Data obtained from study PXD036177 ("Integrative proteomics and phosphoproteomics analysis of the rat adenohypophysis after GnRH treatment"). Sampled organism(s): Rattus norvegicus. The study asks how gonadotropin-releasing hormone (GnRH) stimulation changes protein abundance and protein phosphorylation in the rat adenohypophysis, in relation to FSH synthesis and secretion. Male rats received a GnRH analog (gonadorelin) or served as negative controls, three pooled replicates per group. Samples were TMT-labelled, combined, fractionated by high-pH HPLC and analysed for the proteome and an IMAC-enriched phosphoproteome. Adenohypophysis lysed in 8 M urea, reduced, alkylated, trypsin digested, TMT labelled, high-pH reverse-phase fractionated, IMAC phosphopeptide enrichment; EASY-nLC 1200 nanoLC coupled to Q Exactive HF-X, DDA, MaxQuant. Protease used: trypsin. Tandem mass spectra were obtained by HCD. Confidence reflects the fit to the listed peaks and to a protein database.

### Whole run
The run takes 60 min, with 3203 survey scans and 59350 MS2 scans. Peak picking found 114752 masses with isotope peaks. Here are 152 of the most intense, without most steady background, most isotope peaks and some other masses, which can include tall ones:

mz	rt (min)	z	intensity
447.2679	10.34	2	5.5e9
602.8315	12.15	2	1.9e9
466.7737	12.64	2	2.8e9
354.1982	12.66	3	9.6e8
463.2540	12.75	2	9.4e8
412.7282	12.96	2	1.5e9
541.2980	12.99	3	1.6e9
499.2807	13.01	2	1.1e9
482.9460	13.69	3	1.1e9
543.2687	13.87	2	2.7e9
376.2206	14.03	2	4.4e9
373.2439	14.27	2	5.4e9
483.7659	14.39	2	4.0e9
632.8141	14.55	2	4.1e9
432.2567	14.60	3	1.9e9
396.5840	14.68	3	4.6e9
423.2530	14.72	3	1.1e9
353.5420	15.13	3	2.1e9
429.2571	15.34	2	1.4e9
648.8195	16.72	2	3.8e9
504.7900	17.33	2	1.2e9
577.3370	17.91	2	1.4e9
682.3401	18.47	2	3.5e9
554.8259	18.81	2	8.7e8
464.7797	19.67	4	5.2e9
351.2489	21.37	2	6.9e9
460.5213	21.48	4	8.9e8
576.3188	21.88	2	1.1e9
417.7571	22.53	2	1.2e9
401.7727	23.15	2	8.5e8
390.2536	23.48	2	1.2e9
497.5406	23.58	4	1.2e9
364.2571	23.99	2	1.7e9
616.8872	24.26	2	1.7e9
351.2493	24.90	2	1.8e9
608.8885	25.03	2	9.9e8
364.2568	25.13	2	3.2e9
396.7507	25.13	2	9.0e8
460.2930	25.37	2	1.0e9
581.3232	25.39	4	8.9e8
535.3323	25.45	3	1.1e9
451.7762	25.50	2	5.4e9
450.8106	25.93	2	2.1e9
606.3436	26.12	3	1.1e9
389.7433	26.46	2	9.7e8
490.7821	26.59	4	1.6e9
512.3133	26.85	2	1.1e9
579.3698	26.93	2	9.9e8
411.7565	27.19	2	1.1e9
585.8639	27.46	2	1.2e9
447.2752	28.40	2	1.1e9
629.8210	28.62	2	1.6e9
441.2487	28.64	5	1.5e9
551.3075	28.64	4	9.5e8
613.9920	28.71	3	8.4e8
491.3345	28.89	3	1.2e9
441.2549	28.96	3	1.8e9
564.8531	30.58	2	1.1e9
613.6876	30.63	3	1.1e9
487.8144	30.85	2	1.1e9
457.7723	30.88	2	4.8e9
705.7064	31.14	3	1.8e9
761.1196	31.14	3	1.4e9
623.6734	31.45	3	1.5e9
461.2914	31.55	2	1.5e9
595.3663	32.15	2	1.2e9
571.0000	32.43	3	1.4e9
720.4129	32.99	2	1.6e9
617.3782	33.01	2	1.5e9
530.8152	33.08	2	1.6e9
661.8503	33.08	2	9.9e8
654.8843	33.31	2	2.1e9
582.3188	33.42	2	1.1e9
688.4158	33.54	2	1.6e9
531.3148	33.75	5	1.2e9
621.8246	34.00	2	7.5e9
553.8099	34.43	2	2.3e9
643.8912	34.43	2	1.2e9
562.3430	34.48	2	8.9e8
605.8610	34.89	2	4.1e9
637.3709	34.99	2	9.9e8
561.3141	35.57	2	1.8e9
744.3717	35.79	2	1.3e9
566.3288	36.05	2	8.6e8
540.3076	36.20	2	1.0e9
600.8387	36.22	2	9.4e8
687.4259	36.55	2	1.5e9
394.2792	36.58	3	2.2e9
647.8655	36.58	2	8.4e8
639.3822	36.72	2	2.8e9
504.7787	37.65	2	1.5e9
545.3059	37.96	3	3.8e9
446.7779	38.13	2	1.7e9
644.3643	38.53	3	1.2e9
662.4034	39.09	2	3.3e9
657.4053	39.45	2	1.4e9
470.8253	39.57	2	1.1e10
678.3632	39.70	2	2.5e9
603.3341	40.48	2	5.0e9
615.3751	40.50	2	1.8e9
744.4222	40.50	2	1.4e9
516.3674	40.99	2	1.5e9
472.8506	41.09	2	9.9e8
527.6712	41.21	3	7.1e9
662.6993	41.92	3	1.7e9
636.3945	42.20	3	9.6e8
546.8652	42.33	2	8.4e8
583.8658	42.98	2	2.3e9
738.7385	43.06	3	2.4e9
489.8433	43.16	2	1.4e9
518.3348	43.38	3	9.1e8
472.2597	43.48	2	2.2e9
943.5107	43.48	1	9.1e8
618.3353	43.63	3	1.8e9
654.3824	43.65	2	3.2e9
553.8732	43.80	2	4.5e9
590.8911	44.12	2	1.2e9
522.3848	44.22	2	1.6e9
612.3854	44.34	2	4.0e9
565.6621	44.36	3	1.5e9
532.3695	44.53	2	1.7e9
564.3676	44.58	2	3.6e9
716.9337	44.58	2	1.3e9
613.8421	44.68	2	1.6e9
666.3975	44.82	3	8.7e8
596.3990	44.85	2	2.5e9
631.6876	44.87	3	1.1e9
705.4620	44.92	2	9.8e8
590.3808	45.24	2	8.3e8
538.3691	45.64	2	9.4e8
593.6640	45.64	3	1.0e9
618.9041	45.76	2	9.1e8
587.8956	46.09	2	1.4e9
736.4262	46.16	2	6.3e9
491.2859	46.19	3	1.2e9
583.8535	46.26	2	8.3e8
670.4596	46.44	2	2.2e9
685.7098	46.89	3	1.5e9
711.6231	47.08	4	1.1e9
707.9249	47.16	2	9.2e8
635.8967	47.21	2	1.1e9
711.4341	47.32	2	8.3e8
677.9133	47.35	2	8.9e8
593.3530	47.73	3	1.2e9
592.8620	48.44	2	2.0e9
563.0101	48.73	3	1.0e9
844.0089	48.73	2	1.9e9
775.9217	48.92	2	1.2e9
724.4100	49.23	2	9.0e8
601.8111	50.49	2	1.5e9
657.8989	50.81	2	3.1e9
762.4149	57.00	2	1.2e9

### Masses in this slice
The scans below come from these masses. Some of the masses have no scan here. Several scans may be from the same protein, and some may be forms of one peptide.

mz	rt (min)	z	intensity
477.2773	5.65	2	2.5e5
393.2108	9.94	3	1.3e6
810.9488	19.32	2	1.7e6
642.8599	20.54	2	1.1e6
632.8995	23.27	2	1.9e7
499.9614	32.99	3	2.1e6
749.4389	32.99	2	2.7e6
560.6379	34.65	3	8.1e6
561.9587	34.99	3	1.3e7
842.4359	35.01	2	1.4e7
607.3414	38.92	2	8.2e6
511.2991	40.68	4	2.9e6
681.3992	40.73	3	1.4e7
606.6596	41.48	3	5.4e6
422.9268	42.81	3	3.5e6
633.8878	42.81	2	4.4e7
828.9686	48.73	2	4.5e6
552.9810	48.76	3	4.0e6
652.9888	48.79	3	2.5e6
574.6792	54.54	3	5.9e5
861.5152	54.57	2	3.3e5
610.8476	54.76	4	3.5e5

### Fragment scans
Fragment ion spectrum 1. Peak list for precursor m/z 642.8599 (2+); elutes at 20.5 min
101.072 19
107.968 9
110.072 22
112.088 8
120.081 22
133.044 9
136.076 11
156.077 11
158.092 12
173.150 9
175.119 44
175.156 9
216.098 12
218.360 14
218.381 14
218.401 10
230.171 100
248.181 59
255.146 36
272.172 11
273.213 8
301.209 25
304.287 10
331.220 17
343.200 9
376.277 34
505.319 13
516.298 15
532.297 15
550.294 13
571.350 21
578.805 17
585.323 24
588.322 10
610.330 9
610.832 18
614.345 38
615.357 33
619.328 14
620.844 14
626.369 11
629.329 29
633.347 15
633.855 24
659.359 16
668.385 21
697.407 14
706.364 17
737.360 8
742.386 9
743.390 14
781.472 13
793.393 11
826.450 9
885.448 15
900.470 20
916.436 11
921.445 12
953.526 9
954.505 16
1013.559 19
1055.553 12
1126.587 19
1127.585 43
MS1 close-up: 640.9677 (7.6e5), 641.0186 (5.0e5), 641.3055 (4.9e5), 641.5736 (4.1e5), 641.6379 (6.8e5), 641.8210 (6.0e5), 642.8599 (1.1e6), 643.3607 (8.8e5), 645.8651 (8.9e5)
Peaks accounted for: [(175.119, "y1+"), (272.172, "y2+"), (626.369, "y6+"), (697.407, "y7+"), (826.450, "y8+"), (954.505, "y9+"), (331.220, "b1+"), (588.322, "b3+"), (659.359, "b4+"), (900.470, "b7+"), (1013.559, "b8+"), (158.092, "y1-NH3+"), (255.146, "y2-NH3+"), (633.855, "parent-H2O++"), (101.072, "imm Q"), (112.088, "imm R-NH3"), (230.171, "tag ion")]
Top hit: (+229.16)-TQEAPSGLPR (99%)
Protein: Zinc finger protein 646 (Zfp646, A0ABK0M1T0)

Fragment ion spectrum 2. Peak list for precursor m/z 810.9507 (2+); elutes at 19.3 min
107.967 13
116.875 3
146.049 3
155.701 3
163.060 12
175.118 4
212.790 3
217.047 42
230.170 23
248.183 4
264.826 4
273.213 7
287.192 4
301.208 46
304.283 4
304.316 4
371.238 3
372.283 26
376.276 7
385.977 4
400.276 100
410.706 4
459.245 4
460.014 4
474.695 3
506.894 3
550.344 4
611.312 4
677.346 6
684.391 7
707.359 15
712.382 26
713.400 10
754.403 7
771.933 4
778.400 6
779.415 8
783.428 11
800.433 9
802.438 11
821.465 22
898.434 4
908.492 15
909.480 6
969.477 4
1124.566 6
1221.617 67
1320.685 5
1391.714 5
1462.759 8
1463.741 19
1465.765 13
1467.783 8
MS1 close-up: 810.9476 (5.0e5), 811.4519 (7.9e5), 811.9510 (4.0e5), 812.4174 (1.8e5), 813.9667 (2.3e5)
Peaks accounted for: [(376.276, "y1+"), (550.344, "y3+"), (821.465, "y6+"), (908.492, "y7+"), (1124.566, "y9+"), (1221.617, "y10+"), (611.312, "y10++"), (1320.685, "y11+"), (301.208, "b1+"), (400.276, "b2+"), (713.400, "b5+"), (800.433, "b6+"), (273.213, "a1+"), (372.283, "a2+"), (802.438, "parent-NH3++"), (230.170, "tag ion")]
Top hit: (+229.16)-AVPSESPSSSSK(+229.16) (98%)
Protein: Transcription initiation factor IIE subunit beta (Gtf2e2, D3ZCP9)

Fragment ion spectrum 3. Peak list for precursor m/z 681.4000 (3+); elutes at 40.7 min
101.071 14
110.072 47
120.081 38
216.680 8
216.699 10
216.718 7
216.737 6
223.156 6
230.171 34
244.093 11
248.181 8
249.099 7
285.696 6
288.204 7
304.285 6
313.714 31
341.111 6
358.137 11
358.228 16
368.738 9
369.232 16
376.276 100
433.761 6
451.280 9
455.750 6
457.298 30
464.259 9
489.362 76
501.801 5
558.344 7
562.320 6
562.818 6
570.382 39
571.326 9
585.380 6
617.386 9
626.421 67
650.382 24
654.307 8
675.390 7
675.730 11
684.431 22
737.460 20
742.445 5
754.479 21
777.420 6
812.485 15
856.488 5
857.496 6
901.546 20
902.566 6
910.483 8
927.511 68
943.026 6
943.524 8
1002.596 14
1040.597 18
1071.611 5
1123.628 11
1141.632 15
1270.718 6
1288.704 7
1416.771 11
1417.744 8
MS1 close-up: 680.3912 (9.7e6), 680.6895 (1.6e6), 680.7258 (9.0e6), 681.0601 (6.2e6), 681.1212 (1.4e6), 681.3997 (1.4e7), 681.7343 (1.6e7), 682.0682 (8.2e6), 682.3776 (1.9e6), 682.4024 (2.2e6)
Peaks accounted for: [(376.276, "y1+"), (489.362, "y2+"), (626.421, "y3+"), (313.714, "y3++"), (754.479, "y4+"), (901.546, "y5+"), (451.280, "y5++"), (1002.596, "y6+"), (501.801, "y6++"), (558.344, "y7++"), (358.228, "b1+"), (457.298, "b2+"), (570.382, "b3+"), (684.431, "b4+"), (812.485, "b5+"), (927.511, "b6+"), (1040.597, "b7+"), (1288.704, "b9+"), (1416.771, "b10+"), (777.420, "b11++"), (369.232, "y4-NH3++"), (910.483, "b6-NH3+"), (1123.628, "b8-H2O+"), (675.390, "parent-H2O+++"), (675.730, "parent-NH3+++"), (244.093, "int(QD)"), (358.137, "int(NQD)"), (101.071, "imm Q"), (110.072, "imm H"), (120.081, "imm F"), (230.171, "tag ion")]
Top hit: (+229.16)-QVLNQDLTFQHIK(+229.16) (99%)
Protein: palmitoyl-protein hydrolase (Lyplal1, D3ZFS7)

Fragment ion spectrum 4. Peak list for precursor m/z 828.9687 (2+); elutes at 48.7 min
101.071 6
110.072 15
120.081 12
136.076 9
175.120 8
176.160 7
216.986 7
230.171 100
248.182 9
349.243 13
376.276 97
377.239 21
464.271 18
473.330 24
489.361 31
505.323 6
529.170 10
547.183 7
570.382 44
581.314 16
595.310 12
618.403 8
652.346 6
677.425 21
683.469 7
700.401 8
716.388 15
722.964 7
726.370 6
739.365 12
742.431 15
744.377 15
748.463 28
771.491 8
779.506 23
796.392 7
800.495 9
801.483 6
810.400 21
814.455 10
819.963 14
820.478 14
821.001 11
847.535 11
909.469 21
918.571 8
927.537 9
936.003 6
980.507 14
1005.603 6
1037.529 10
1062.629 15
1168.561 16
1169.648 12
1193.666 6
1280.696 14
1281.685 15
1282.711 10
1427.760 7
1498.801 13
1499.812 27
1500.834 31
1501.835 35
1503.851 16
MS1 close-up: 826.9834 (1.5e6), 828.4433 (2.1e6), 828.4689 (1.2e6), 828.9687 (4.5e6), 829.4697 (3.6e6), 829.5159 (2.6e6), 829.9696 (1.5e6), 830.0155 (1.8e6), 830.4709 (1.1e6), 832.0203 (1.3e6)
Peaks accounted for: [(376.276, "y1+"), (489.361, "y2+"), (677.425, "y4+"), (748.463, "y5+"), (847.535, "y6+"), (918.571, "y7+"), (1005.603, "y8+"), (1062.629, "y9+"), (1193.666, "y10+"), (1280.696, "y11+"), (377.239, "b1+"), (464.271, "b2+"), (595.310, "b3+"), (739.365, "b5+"), (810.400, "b6+"), (909.469, "b7+"), (980.507, "b8+"), (1037.529, "b9+"), (1168.561, "b10+"), (349.243, "a1+"), (819.963, "parent-H2O++"), (120.081, "imm F"), (230.171, "tag ion")]
Top hit: (+229.16)-FSMGSAVAGMLK(+229.16) (99%)
Protein: Complex I assembly factor ACAD9, mitochondrial (Acad9, B1WC61)

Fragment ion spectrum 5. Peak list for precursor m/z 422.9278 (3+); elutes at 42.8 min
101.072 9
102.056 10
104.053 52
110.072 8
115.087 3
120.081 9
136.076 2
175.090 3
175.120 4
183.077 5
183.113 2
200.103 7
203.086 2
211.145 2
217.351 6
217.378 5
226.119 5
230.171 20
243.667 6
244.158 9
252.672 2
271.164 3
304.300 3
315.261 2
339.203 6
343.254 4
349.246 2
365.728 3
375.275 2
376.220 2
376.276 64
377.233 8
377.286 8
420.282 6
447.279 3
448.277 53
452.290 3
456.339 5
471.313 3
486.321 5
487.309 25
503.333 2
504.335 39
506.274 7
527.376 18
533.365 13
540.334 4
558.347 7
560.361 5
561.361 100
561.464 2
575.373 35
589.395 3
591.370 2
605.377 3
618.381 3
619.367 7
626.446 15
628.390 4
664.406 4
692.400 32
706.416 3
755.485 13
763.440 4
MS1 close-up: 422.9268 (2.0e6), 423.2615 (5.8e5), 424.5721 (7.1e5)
Peaks accounted for: [(376.276, "y1+"), (504.335, "y2+"), (252.672, "y2++"), (575.373, "y3+"), (706.416, "y4+"), (448.277, "b2+"), (561.361, "b3+"), (692.400, "b4+"), (763.440, "b5+"), (486.321, "y2-H2O+"), (487.309, "y2-NH3+"), (244.158, "y2-NH3++"), (558.347, "y3-NH3+"), (349.246, "a1+"), (420.282, "a2+"), (533.365, "a3+"), (664.406, "a4+"), (175.090, "int(MA-CO)"), (200.103, "int(AQ)"), (203.086, "int(MA)"), (101.072, "imm Q"), (104.053, "imm M"), (120.081, "imm F"), (230.171, "tag ion")]
Top hit: (+229.16)-FALMAQK(+229.16) (99%)
Protein: Complex I assembly factor ACAD9, mitochondrial (Acad9, B1WC61)

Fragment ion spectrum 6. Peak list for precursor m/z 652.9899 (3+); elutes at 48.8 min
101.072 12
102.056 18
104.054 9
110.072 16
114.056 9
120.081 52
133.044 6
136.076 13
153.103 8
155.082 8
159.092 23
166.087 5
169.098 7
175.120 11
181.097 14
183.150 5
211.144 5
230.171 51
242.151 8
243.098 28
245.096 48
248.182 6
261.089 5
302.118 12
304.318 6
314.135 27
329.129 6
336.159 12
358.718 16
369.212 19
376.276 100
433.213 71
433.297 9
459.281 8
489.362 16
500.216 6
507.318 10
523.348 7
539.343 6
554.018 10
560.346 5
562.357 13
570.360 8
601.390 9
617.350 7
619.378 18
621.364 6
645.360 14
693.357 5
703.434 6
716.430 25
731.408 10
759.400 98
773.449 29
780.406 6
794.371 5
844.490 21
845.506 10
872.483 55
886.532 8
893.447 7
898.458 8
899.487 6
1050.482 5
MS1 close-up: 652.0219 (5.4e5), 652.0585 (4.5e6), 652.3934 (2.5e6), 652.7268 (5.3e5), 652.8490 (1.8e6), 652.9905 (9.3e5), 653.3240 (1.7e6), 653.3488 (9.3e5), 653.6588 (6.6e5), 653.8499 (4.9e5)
Peaks accounted for: [(376.276, "y1+"), (562.357, "y2+"), (619.378, "y3+"), (716.430, "y4+"), (358.718, "y4++"), (773.449, "y5+"), (886.532, "y6+"), (114.056, "b1+"), (243.098, "b2+"), (314.135, "b3+"), (500.216, "b4+"), (242.151, "int(ALG)"), (329.129, "int(C(+57.02)PA)"), (101.072, "imm Q"), (102.056, "imm E"), (133.044, "imm C(cam)"), (159.092, "imm W"), (230.171, "tag ion")]
Top hit: (+42.01)-AEAWQDC(+57.02)PALGPGWK(+229.16) (99%)
Protein: Methyl-CpG binding domain protein 1 (Cfap53, F1M6S6)

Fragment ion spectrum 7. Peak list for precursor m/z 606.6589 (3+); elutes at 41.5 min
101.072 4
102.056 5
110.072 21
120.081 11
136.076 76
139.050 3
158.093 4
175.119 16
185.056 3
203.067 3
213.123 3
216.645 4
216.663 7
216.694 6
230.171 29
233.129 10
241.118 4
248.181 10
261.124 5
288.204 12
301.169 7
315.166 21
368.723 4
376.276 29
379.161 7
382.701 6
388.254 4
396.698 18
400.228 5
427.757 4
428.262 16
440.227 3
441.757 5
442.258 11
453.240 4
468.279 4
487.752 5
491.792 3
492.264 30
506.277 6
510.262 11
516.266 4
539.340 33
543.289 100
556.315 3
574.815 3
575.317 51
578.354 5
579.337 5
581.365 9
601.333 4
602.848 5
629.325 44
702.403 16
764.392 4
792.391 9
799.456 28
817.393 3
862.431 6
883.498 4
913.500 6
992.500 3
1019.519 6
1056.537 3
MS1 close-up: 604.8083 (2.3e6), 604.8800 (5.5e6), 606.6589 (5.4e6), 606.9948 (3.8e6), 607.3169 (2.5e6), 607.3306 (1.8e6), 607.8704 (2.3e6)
Peaks accounted for: [(376.276, "y1+"), (539.340, "y2+"), (702.403, "y3+"), (799.456, "y4+"), (400.228, "y4++"), (913.500, "y5+"), (492.264, "b2+"), (629.325, "b3+"), (315.166, "b3++"), (792.391, "b4+"), (396.698, "b4++"), (453.240, "b5++"), (1019.519, "b6+"), (510.262, "b6++"), (601.333, "a3+"), (764.392, "a4+"), (233.129, "int(PY-CO)"), (261.124, "int(PY)"), (110.072, "imm H"), (120.081, "imm F"), (136.076, "imm Y"), (230.171, "tag ion")]
Top hit: (+229.16)-FDHYLNPYYK(+229.16) (99%)
Protein: Splicing factor, suppressor of white-apricot homolog (Sfswap, D3ZTQ1)

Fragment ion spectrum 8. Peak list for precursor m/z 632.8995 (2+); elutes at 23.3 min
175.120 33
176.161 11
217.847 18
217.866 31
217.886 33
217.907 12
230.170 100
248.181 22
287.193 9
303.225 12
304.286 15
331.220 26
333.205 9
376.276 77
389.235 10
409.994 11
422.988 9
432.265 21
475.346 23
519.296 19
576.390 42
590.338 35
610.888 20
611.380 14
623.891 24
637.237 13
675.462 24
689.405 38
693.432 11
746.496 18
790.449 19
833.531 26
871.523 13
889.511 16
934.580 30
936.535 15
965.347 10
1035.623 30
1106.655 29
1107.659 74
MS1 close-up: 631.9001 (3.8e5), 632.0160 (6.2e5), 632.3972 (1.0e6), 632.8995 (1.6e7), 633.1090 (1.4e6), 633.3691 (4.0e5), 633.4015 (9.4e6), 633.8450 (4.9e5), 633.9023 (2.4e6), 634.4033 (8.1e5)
Peaks accounted for: [(376.276, "y1+"), (475.346, "y2+"), (675.462, "y4+"), (934.580, "y7+"), (331.220, "b1+"), (590.338, "b4+"), (790.449, "b6+"), (889.511, "b7+"), (871.523, "b7-H2O+"), (303.225, "a1+"), (623.891, "parent-H2O++"), (230.170, "tag ion")]
Top hit: (+229.16)-TSATLSVK(+229.16) (40%)
Protein: Obscurin, cytoskeletal calmodulin and titin-interacting RhoGEF (Obscn, A0A0G2JUP3), if the peptide is right

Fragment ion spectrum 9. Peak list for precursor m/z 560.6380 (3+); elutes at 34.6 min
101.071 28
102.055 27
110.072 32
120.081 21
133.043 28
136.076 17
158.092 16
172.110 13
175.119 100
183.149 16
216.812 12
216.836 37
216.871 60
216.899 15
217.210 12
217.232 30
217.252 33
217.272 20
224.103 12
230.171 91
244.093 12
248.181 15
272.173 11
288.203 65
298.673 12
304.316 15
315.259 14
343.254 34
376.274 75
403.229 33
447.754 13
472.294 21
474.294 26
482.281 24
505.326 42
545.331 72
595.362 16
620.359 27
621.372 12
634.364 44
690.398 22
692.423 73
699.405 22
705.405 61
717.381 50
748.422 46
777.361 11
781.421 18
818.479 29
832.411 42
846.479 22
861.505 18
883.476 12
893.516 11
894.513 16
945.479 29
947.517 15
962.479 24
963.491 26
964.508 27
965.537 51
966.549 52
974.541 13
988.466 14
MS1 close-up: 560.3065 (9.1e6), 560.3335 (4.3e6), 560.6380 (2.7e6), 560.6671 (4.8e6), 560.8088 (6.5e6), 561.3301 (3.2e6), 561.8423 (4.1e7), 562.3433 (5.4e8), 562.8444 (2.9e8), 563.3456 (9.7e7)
Peaks accounted for: [(175.119, "y1+"), (482.281, "y4+"), (595.362, "y5+"), (692.423, "y6+"), (343.254, "b1+"), (474.294, "b2+"), (545.331, "b3+"), (699.405, "b5+"), (988.466, "b7+"), (158.092, "y1-NH3+"), (963.491, "y8-H2O+"), (315.259, "a1+"), (102.055, "imm E"), (110.072, "imm H"), (133.043, "imm C(cam)"), (230.171, "tag ion")]
Top hit: (+229.16)-LMAPGC(+57.02)EPLAVHR (99%)
Protein: Fucose kinase (Fcsk, A0ABK0LNN2)

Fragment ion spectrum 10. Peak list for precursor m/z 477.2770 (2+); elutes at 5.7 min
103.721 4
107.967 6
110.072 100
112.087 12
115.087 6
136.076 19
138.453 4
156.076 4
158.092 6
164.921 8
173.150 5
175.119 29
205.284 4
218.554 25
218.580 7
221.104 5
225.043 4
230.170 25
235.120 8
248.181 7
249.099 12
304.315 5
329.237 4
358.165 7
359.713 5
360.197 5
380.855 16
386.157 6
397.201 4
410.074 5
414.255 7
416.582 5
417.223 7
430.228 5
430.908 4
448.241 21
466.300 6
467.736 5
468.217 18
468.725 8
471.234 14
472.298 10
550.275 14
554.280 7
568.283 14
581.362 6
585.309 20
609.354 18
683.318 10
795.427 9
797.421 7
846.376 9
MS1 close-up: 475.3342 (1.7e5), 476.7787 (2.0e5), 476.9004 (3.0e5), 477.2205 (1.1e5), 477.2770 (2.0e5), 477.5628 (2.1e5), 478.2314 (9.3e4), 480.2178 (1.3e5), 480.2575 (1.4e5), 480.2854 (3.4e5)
Peaks accounted for: no ion series assigned
Top hit: no reliable match

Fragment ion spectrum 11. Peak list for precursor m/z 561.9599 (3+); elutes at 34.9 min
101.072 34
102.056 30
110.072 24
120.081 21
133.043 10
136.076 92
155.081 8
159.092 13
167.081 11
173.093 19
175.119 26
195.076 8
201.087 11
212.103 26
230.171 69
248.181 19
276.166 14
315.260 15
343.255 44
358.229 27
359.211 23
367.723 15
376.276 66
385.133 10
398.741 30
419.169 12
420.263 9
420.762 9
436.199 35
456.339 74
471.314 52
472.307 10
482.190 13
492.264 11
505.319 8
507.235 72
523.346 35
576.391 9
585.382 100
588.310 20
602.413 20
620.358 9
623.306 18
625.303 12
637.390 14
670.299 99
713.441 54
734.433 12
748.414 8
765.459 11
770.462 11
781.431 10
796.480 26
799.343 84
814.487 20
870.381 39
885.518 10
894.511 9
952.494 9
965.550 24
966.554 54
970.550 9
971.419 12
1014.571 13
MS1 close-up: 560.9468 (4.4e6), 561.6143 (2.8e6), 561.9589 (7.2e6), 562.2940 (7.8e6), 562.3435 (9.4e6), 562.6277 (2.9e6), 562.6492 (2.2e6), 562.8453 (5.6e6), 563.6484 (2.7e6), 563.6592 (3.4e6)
Peaks accounted for: [(175.119, "y1+"), (276.166, "y2+"), (436.199, "y3+"), (507.235, "y4+"), (670.299, "y5+"), (799.343, "y6+"), (870.381, "y7+"), (971.419, "y8+"), (343.255, "b1+"), (456.339, "b2+"), (585.382, "b3+"), (713.441, "b4+"), (814.487, "b5+"), (885.518, "b6+"), (1014.571, "b7+"), (419.169, "y3-NH3+"), (796.480, "b5-H2O+"), (315.260, "a1+"), (155.081, "int(TA-H2O)"), (173.093, "int(TA)"), (201.087, "int(AE)"), (101.072, "imm Q"), (102.056, "imm E"), (133.043, "imm C(cam)"), (136.076, "imm Y"), (230.171, "tag ion")]
Top hit: (+229.16)-LIEQTAEYAC(+57.02)TR (99%)
Protein: Complex I assembly factor ACAD9, mitochondrial (Acad9, B1WC61)

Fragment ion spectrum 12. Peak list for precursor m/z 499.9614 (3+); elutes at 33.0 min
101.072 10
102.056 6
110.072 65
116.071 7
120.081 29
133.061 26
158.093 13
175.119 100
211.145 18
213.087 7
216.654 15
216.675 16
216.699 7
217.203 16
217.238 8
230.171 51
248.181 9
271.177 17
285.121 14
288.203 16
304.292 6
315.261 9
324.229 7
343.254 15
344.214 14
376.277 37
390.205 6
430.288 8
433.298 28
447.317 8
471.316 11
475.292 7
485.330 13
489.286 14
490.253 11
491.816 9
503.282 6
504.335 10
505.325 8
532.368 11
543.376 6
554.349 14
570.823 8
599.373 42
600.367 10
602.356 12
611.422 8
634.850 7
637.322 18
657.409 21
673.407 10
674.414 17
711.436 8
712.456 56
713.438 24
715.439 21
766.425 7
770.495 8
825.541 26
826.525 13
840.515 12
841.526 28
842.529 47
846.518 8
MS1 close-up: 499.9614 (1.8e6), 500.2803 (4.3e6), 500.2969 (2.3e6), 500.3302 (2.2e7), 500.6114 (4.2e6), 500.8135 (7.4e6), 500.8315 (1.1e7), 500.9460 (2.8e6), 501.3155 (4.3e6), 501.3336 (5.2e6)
Peaks accounted for: [(376.277, "y1+"), (433.298, "y2+"), (532.368, "y3+"), (344.214, "b1+"), (554.349, "b3+"), (766.425, "b5+"), (102.056, "imm E"), (230.171, "tag ion")]
Top hit: (+229.16)-NPLPDAEVGK(+229.16) (90%)
Protein: Splicing factor, suppressor of white-apricot homolog (Sfswap, D3ZTQ1)

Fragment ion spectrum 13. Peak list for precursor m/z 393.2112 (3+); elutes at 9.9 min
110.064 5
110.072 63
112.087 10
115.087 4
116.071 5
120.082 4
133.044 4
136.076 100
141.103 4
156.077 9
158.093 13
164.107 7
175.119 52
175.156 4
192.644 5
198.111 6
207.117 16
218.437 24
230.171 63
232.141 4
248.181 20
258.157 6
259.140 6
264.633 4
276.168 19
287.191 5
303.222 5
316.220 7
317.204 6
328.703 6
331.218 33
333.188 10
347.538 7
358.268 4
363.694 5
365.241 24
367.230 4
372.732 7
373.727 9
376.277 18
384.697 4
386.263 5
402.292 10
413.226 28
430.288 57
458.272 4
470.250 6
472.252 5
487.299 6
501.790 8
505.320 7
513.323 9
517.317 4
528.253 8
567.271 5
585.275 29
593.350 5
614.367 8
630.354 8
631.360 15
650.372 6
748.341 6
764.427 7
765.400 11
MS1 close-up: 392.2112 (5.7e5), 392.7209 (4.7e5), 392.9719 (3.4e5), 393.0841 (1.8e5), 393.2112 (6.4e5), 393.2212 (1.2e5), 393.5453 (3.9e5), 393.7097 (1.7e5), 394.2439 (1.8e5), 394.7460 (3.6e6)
Peaks accounted for: [(175.119, "y1+"), (276.168, "y2+"), (413.226, "y3+"), (207.117, "y3++"), (528.253, "y4+"), (264.633, "y4++"), (585.275, "y5+"), (748.341, "y6+"), (331.218, "b1+"), (430.288, "b2+"), (593.350, "b3+"), (650.372, "b4+"), (765.400, "b5+"), (158.093, "y1-NH3+"), (258.157, "y2-H2O+"), (259.140, "y2-NH3+"), (198.111, "y3-H2O++"), (303.222, "a1+"), (402.292, "a2+"), (110.072, "imm H"), (112.087, "imm R-NH3"), (136.076, "imm Y"), (230.171, "tag ion")]
Top hit: (+229.16)-TVYGN(+0.98)HTR (99%)
Protein: Propionate--CoA ligase (Acss2, A0A8I6GJ11)

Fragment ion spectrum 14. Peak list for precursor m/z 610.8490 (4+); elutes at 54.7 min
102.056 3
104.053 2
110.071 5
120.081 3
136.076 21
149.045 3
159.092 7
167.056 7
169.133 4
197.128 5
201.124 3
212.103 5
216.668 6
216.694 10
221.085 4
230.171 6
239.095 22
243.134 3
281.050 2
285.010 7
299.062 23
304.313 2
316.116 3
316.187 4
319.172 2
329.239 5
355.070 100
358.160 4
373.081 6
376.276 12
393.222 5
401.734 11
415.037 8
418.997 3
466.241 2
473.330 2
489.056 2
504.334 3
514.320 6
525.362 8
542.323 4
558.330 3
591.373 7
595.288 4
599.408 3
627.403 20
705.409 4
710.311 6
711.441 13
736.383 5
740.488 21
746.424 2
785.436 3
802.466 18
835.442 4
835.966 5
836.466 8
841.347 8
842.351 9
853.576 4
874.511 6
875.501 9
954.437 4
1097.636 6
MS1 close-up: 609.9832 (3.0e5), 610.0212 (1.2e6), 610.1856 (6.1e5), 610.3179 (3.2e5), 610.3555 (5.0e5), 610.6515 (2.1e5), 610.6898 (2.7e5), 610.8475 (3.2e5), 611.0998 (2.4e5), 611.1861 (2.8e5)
Peaks accounted for: [(376.276, "y1+"), (504.334, "y2+"), (591.373, "y3+"), (705.409, "y4+"), (802.466, "y5+"), (401.734, "y5++"), (514.320, "b4+"), (627.403, "b5+"), (740.488, "b6+"), (853.576, "b7+"), (1097.636, "b9+"), (785.436, "y5-NH3+"), (393.222, "y5-NH3++"), (599.408, "a5+"), (316.116, "int(EEG)"), (358.160, "int(LED)"), (102.056, "imm E"), (230.171, "tag ion")]
Top hit: (+229.16)-GLGGILLEDIEEGLPNSQK(+229.16) (99%)
Protein: Transcription initiation factor IIE subunit beta (Gtf2e2, D3ZCP9)
Another precursor seems to contribute: (+229.16)-VPVWYIMDEFGSR, charge 3, m/z 609.98; its peaks: y3+ 319.172, y4+ 466.241, b3+ 525.362, y5+ 595.288, y6+ 710.311, b4+ 711.441, y7+ 841.347, y8+ 954.437

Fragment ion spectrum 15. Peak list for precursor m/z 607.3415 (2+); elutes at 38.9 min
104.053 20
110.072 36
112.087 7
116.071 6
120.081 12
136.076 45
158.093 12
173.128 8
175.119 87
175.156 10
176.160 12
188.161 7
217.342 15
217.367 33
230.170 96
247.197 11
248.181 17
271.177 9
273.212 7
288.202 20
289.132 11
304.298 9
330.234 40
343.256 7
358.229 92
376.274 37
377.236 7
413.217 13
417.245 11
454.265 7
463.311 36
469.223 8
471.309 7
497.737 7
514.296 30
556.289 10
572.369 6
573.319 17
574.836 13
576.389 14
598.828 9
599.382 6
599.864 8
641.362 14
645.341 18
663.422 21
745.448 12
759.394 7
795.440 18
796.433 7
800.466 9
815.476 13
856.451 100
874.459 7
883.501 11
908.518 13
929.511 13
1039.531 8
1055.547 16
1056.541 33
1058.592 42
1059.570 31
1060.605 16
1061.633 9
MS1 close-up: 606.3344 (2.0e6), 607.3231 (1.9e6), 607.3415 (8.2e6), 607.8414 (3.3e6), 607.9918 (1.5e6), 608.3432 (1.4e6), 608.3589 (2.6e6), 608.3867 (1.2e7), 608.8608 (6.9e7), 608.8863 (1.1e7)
Peaks accounted for: [(175.119, "y1+"), (573.319, "y5+"), (759.394, "y6+"), (856.451, "y7+"), (358.229, "b1+"), (641.362, "b3+"), (795.440, "b5+"), (908.518, "b6+"), (158.093, "y1-NH3+"), (289.132, "y2-NH3+"), (556.289, "y5-NH3+"), (330.234, "a1+"), (598.828, "parent-NH3++"), (104.053, "imm M"), (112.087, "imm R-NH3"), (230.170, "tag ion")]
Top hit: (+229.16)-QPWPGIMR (99%)
Protein: Propionate--CoA ligase (Acss2, A0A8I6GJ11)

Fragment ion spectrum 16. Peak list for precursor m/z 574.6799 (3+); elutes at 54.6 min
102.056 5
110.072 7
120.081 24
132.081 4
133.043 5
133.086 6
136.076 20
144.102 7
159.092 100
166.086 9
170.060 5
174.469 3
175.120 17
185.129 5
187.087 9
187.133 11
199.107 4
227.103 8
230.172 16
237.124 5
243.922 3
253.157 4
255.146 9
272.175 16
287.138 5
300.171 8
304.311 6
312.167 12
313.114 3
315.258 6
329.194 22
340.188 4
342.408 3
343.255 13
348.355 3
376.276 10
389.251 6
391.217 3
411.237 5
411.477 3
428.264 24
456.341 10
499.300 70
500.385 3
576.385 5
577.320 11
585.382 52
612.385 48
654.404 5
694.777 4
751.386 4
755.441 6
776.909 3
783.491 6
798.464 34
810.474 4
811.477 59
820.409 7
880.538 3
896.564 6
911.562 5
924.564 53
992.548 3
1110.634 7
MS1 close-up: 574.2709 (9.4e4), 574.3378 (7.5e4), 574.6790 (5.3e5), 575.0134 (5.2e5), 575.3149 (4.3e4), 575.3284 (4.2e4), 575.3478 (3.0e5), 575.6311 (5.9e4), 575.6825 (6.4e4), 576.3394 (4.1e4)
Peaks accounted for: [(175.120, "y1+"), (272.175, "y2+"), (329.194, "y3+"), (428.264, "y4+"), (499.300, "y5+"), (612.385, "y6+"), (798.464, "y7+"), (343.255, "b1+"), (456.341, "b2+"), (585.382, "b3+"), (811.477, "b5+"), (924.564, "b6+"), (1110.634, "b7+"), (255.146, "y2-NH3+"), (312.167, "y3-NH3+"), (411.237, "y4-NH3+"), (315.258, "a1+"), (896.564, "a6+"), (185.129, "int(LA)"), (199.107, "int(EP-CO)"), (227.103, "int(EP)"), (300.171, "int(LW)"), (340.188, "int(LEP)"), (102.056, "imm E"), (159.092, "imm W"), (230.172, "tag ion")]
Top hit: (+229.16)-ILEPELWLAVGPR (99%)
Protein: Fucose kinase (Fcsk, A0ABK0LNN2)

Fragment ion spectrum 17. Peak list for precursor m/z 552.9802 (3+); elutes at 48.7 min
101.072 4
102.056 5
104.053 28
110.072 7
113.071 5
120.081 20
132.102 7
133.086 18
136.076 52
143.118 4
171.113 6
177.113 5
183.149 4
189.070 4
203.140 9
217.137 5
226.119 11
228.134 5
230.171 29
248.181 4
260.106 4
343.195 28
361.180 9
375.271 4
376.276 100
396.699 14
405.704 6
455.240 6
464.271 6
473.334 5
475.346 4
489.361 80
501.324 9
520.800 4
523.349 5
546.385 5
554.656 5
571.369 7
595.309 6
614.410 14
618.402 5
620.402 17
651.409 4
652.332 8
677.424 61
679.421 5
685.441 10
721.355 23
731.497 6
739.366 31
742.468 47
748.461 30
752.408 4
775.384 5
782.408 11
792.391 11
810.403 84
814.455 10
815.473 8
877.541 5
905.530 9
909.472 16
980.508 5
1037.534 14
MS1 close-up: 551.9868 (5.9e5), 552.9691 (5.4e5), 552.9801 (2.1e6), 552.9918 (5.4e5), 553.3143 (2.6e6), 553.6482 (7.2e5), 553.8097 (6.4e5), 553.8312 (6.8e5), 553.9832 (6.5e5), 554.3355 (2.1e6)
Same neutral mass as scan 4, at another charge and at about the same time. The peaks in common include scan 4's b6+, b7+, b8+, b9+, y1+, y2+, y4+ and y5+.
Peaks accounted for: [(376.276, "y1+"), (489.361, "y2+"), (620.402, "y3+"), (677.424, "y4+"), (748.461, "y5+"), (464.271, "b2+"), (595.309, "b3+"), (652.332, "b4+"), (739.366, "b5+"), (810.403, "b6+"), (909.472, "b7+"), (980.508, "b8+"), (1037.534, "b9+"), (721.355, "b5-H2O+"), (792.391, "b6-H2O+"), (782.408, "a6+"), (143.118, "int(AV-CO)"), (171.113, "int(AV)"), (189.070, "int(MG)"), (228.134, "int(VAG)"), (260.106, "int(AGM)"), (104.053, "imm M"), (120.081, "imm F"), (230.171, "tag ion")]
Top hit: (+229.16)-FSMGSAVAGMLK(+229.16) (99%)
Protein: Complex I assembly factor ACAD9, mitochondrial (Acad9, B1WC61)

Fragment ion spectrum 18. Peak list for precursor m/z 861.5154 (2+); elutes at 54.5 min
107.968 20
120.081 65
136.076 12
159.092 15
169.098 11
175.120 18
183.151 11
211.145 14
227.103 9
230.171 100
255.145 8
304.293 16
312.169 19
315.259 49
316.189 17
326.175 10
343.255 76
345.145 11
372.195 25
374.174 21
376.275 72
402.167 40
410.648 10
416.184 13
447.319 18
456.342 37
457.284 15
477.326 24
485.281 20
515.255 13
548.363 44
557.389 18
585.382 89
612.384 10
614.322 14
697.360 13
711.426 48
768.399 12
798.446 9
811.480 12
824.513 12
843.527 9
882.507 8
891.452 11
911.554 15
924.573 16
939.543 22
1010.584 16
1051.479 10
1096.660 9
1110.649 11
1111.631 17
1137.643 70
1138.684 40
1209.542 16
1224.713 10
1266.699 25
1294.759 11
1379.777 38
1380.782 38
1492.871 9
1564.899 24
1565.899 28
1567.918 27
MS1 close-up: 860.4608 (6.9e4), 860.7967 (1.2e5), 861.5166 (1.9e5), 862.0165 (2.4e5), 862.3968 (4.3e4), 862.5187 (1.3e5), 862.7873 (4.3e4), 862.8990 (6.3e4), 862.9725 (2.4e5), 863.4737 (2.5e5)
Same neutral mass as scan 16, at another charge and at about the same time. The peaks in common include scan 16's b1+, b2+, b3+, b5+, b6+, b7+, y1+ and y6+.
Peaks accounted for: [(175.120, "y1+"), (612.384, "y6+"), (911.554, "y8+"), (1137.643, "y10+"), (1266.699, "y11+"), (1379.777, "y12+"), (343.255, "b1+"), (456.342, "b2+"), (585.382, "b3+"), (811.480, "b5+"), (924.573, "b6+"), (1110.649, "b7+"), (1294.759, "b9+"), (255.145, "y2-NH3+"), (312.169, "y3-NH3+"), (315.259, "a1+"), (557.389, "a3+"), (159.092, "imm W"), (230.171, "tag ion"), (1380.782, "y12+ isotope")]
Top hit: (+229.16)-ILEPELWLAVGPR (99%)
Protein: Fucose kinase (Fcsk, A0ABK0LNN2)

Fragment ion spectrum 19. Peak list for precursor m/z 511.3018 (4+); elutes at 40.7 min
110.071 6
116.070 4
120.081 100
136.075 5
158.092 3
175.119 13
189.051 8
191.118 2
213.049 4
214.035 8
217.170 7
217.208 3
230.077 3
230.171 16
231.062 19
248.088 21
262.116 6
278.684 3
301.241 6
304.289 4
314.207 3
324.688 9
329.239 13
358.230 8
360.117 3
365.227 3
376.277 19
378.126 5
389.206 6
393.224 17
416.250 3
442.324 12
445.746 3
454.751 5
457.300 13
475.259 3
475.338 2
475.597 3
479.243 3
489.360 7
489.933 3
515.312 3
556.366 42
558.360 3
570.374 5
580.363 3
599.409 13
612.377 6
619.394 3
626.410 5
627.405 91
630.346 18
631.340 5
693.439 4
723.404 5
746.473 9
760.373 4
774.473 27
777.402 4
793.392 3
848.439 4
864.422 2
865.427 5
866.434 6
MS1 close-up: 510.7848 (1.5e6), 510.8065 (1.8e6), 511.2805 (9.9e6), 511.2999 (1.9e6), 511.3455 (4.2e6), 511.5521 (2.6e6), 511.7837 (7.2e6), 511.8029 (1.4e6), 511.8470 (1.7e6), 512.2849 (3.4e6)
The same neutral mass as scan 3, at another charge and at about the same time. Shared peaks include that scan's b1+, b2+, b3+, b11++, y1+, y2+ and y3+.
Peaks accounted for: [(376.277, "y1+"), (489.360, "y2+"), (626.410, "y3+"), (358.230, "b1+"), (457.300, "b2+"), (570.374, "b3+"), (777.402, "b11++"), (110.071, "imm H"), (120.081, "imm F"), (230.171, "tag ion")]
Top hit: (+229.16)-QVLNQDLTFQHIK(+229.16) (98%)
Protein: palmitoyl-protein hydrolase (Lyplal1, D3ZFS7)

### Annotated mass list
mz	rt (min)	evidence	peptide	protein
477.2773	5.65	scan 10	unlabelled	-
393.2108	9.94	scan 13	(+229.16)-TVYGN(+0.98)HTR	Acss2
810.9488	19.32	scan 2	(+229.16)-AVPSESPSSSSK(+229.16)	Gtf2e2
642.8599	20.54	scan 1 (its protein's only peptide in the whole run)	(+229.16)-TQEAPSGLPR	Zfp646 (rests on one peptide)
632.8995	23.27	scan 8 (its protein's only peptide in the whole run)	(+229.16)-TSATLSVK(+229.16) (only a guess)	Obscn, if the peptide is right (rests on one peptide)
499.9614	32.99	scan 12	(+229.16)-NPLPDAEVGK(+229.16)	Sfswap
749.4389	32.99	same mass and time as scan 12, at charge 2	(+229.16)-NPLPDAEVGK(+229.16)	Sfswap
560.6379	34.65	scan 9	(+229.16)-LMAPGC(+57.02)EPLAVHR	Fcsk
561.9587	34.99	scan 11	(+229.16)-LIEQTAEYAC(+57.02)TR	Acad9
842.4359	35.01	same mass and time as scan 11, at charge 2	(+229.16)-LIEQTAEYAC(+57.02)TR	Acad9
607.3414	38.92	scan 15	(+229.16)-QPWPGIMR	Acss2
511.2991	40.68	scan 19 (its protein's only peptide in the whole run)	(+229.16)-QVLNQDLTFQHIK(+229.16)	Lyplal1 (rests on one peptide)
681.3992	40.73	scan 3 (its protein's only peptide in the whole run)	(+229.16)-QVLNQDLTFQHIK(+229.16)	Lyplal1 (rests on one peptide)
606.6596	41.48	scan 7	(+229.16)-FDHYLNPYYK(+229.16)	Sfswap
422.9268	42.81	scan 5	(+229.16)-FALMAQK(+229.16)	Acad9
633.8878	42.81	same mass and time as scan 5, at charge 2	(+229.16)-FALMAQK(+229.16)	Acad9
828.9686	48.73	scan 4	(+229.16)-FSMGSAVAGMLK(+229.16)	Acad9
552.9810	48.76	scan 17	(+229.16)-FSMGSAVAGMLK(+229.16)	Acad9
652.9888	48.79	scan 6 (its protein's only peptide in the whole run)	(+42.01)-AEAWQDC(+57.02)PALGPGWK(+229.16)	Cfap53 (rests on one peptide)
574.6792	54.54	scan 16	(+229.16)-ILEPELWLAVGPR	Fcsk
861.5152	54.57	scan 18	(+229.16)-ILEPELWLAVGPR	Fcsk
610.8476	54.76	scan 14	(+229.16)-GLGGILLEDIEEGLPNSQK(+229.16)	Gtf2e2

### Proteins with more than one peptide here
- Scans 2 and 14: 2 peptides of Transcription initiation factor IIE subunit beta (Gtf2e2, D3ZCP9). These scans cover residues 35-46 and 171-189 of its 300 residues.
- Scans 4, 5, 11 and 17: 3 peptides of Complex I assembly factor ACAD9, mitochondrial (Acad9, B1WC61). These scans cover residues 309-320, 322-333 and 350-356 of its 625 residues.
- Scans 7 and 12: 2 peptides of Splicing factor, suppressor of white-apricot homolog (Sfswap, D3ZTQ1). These scans cover residues 245-254 and 693-702 of its 945 residues.
- Scans 9, 16 and 18: 2 peptides of Fucose kinase (Fcsk, A0ABK0LNN2). These scans cover residues 804-816 and 1044-1056 of its 1139 residues.
- Scans 13 and 15: 2 peptides of Propionate--CoA ligase (Acss2, A0A8I6GJ11). These scans cover residues 547-562 of its 728 residues.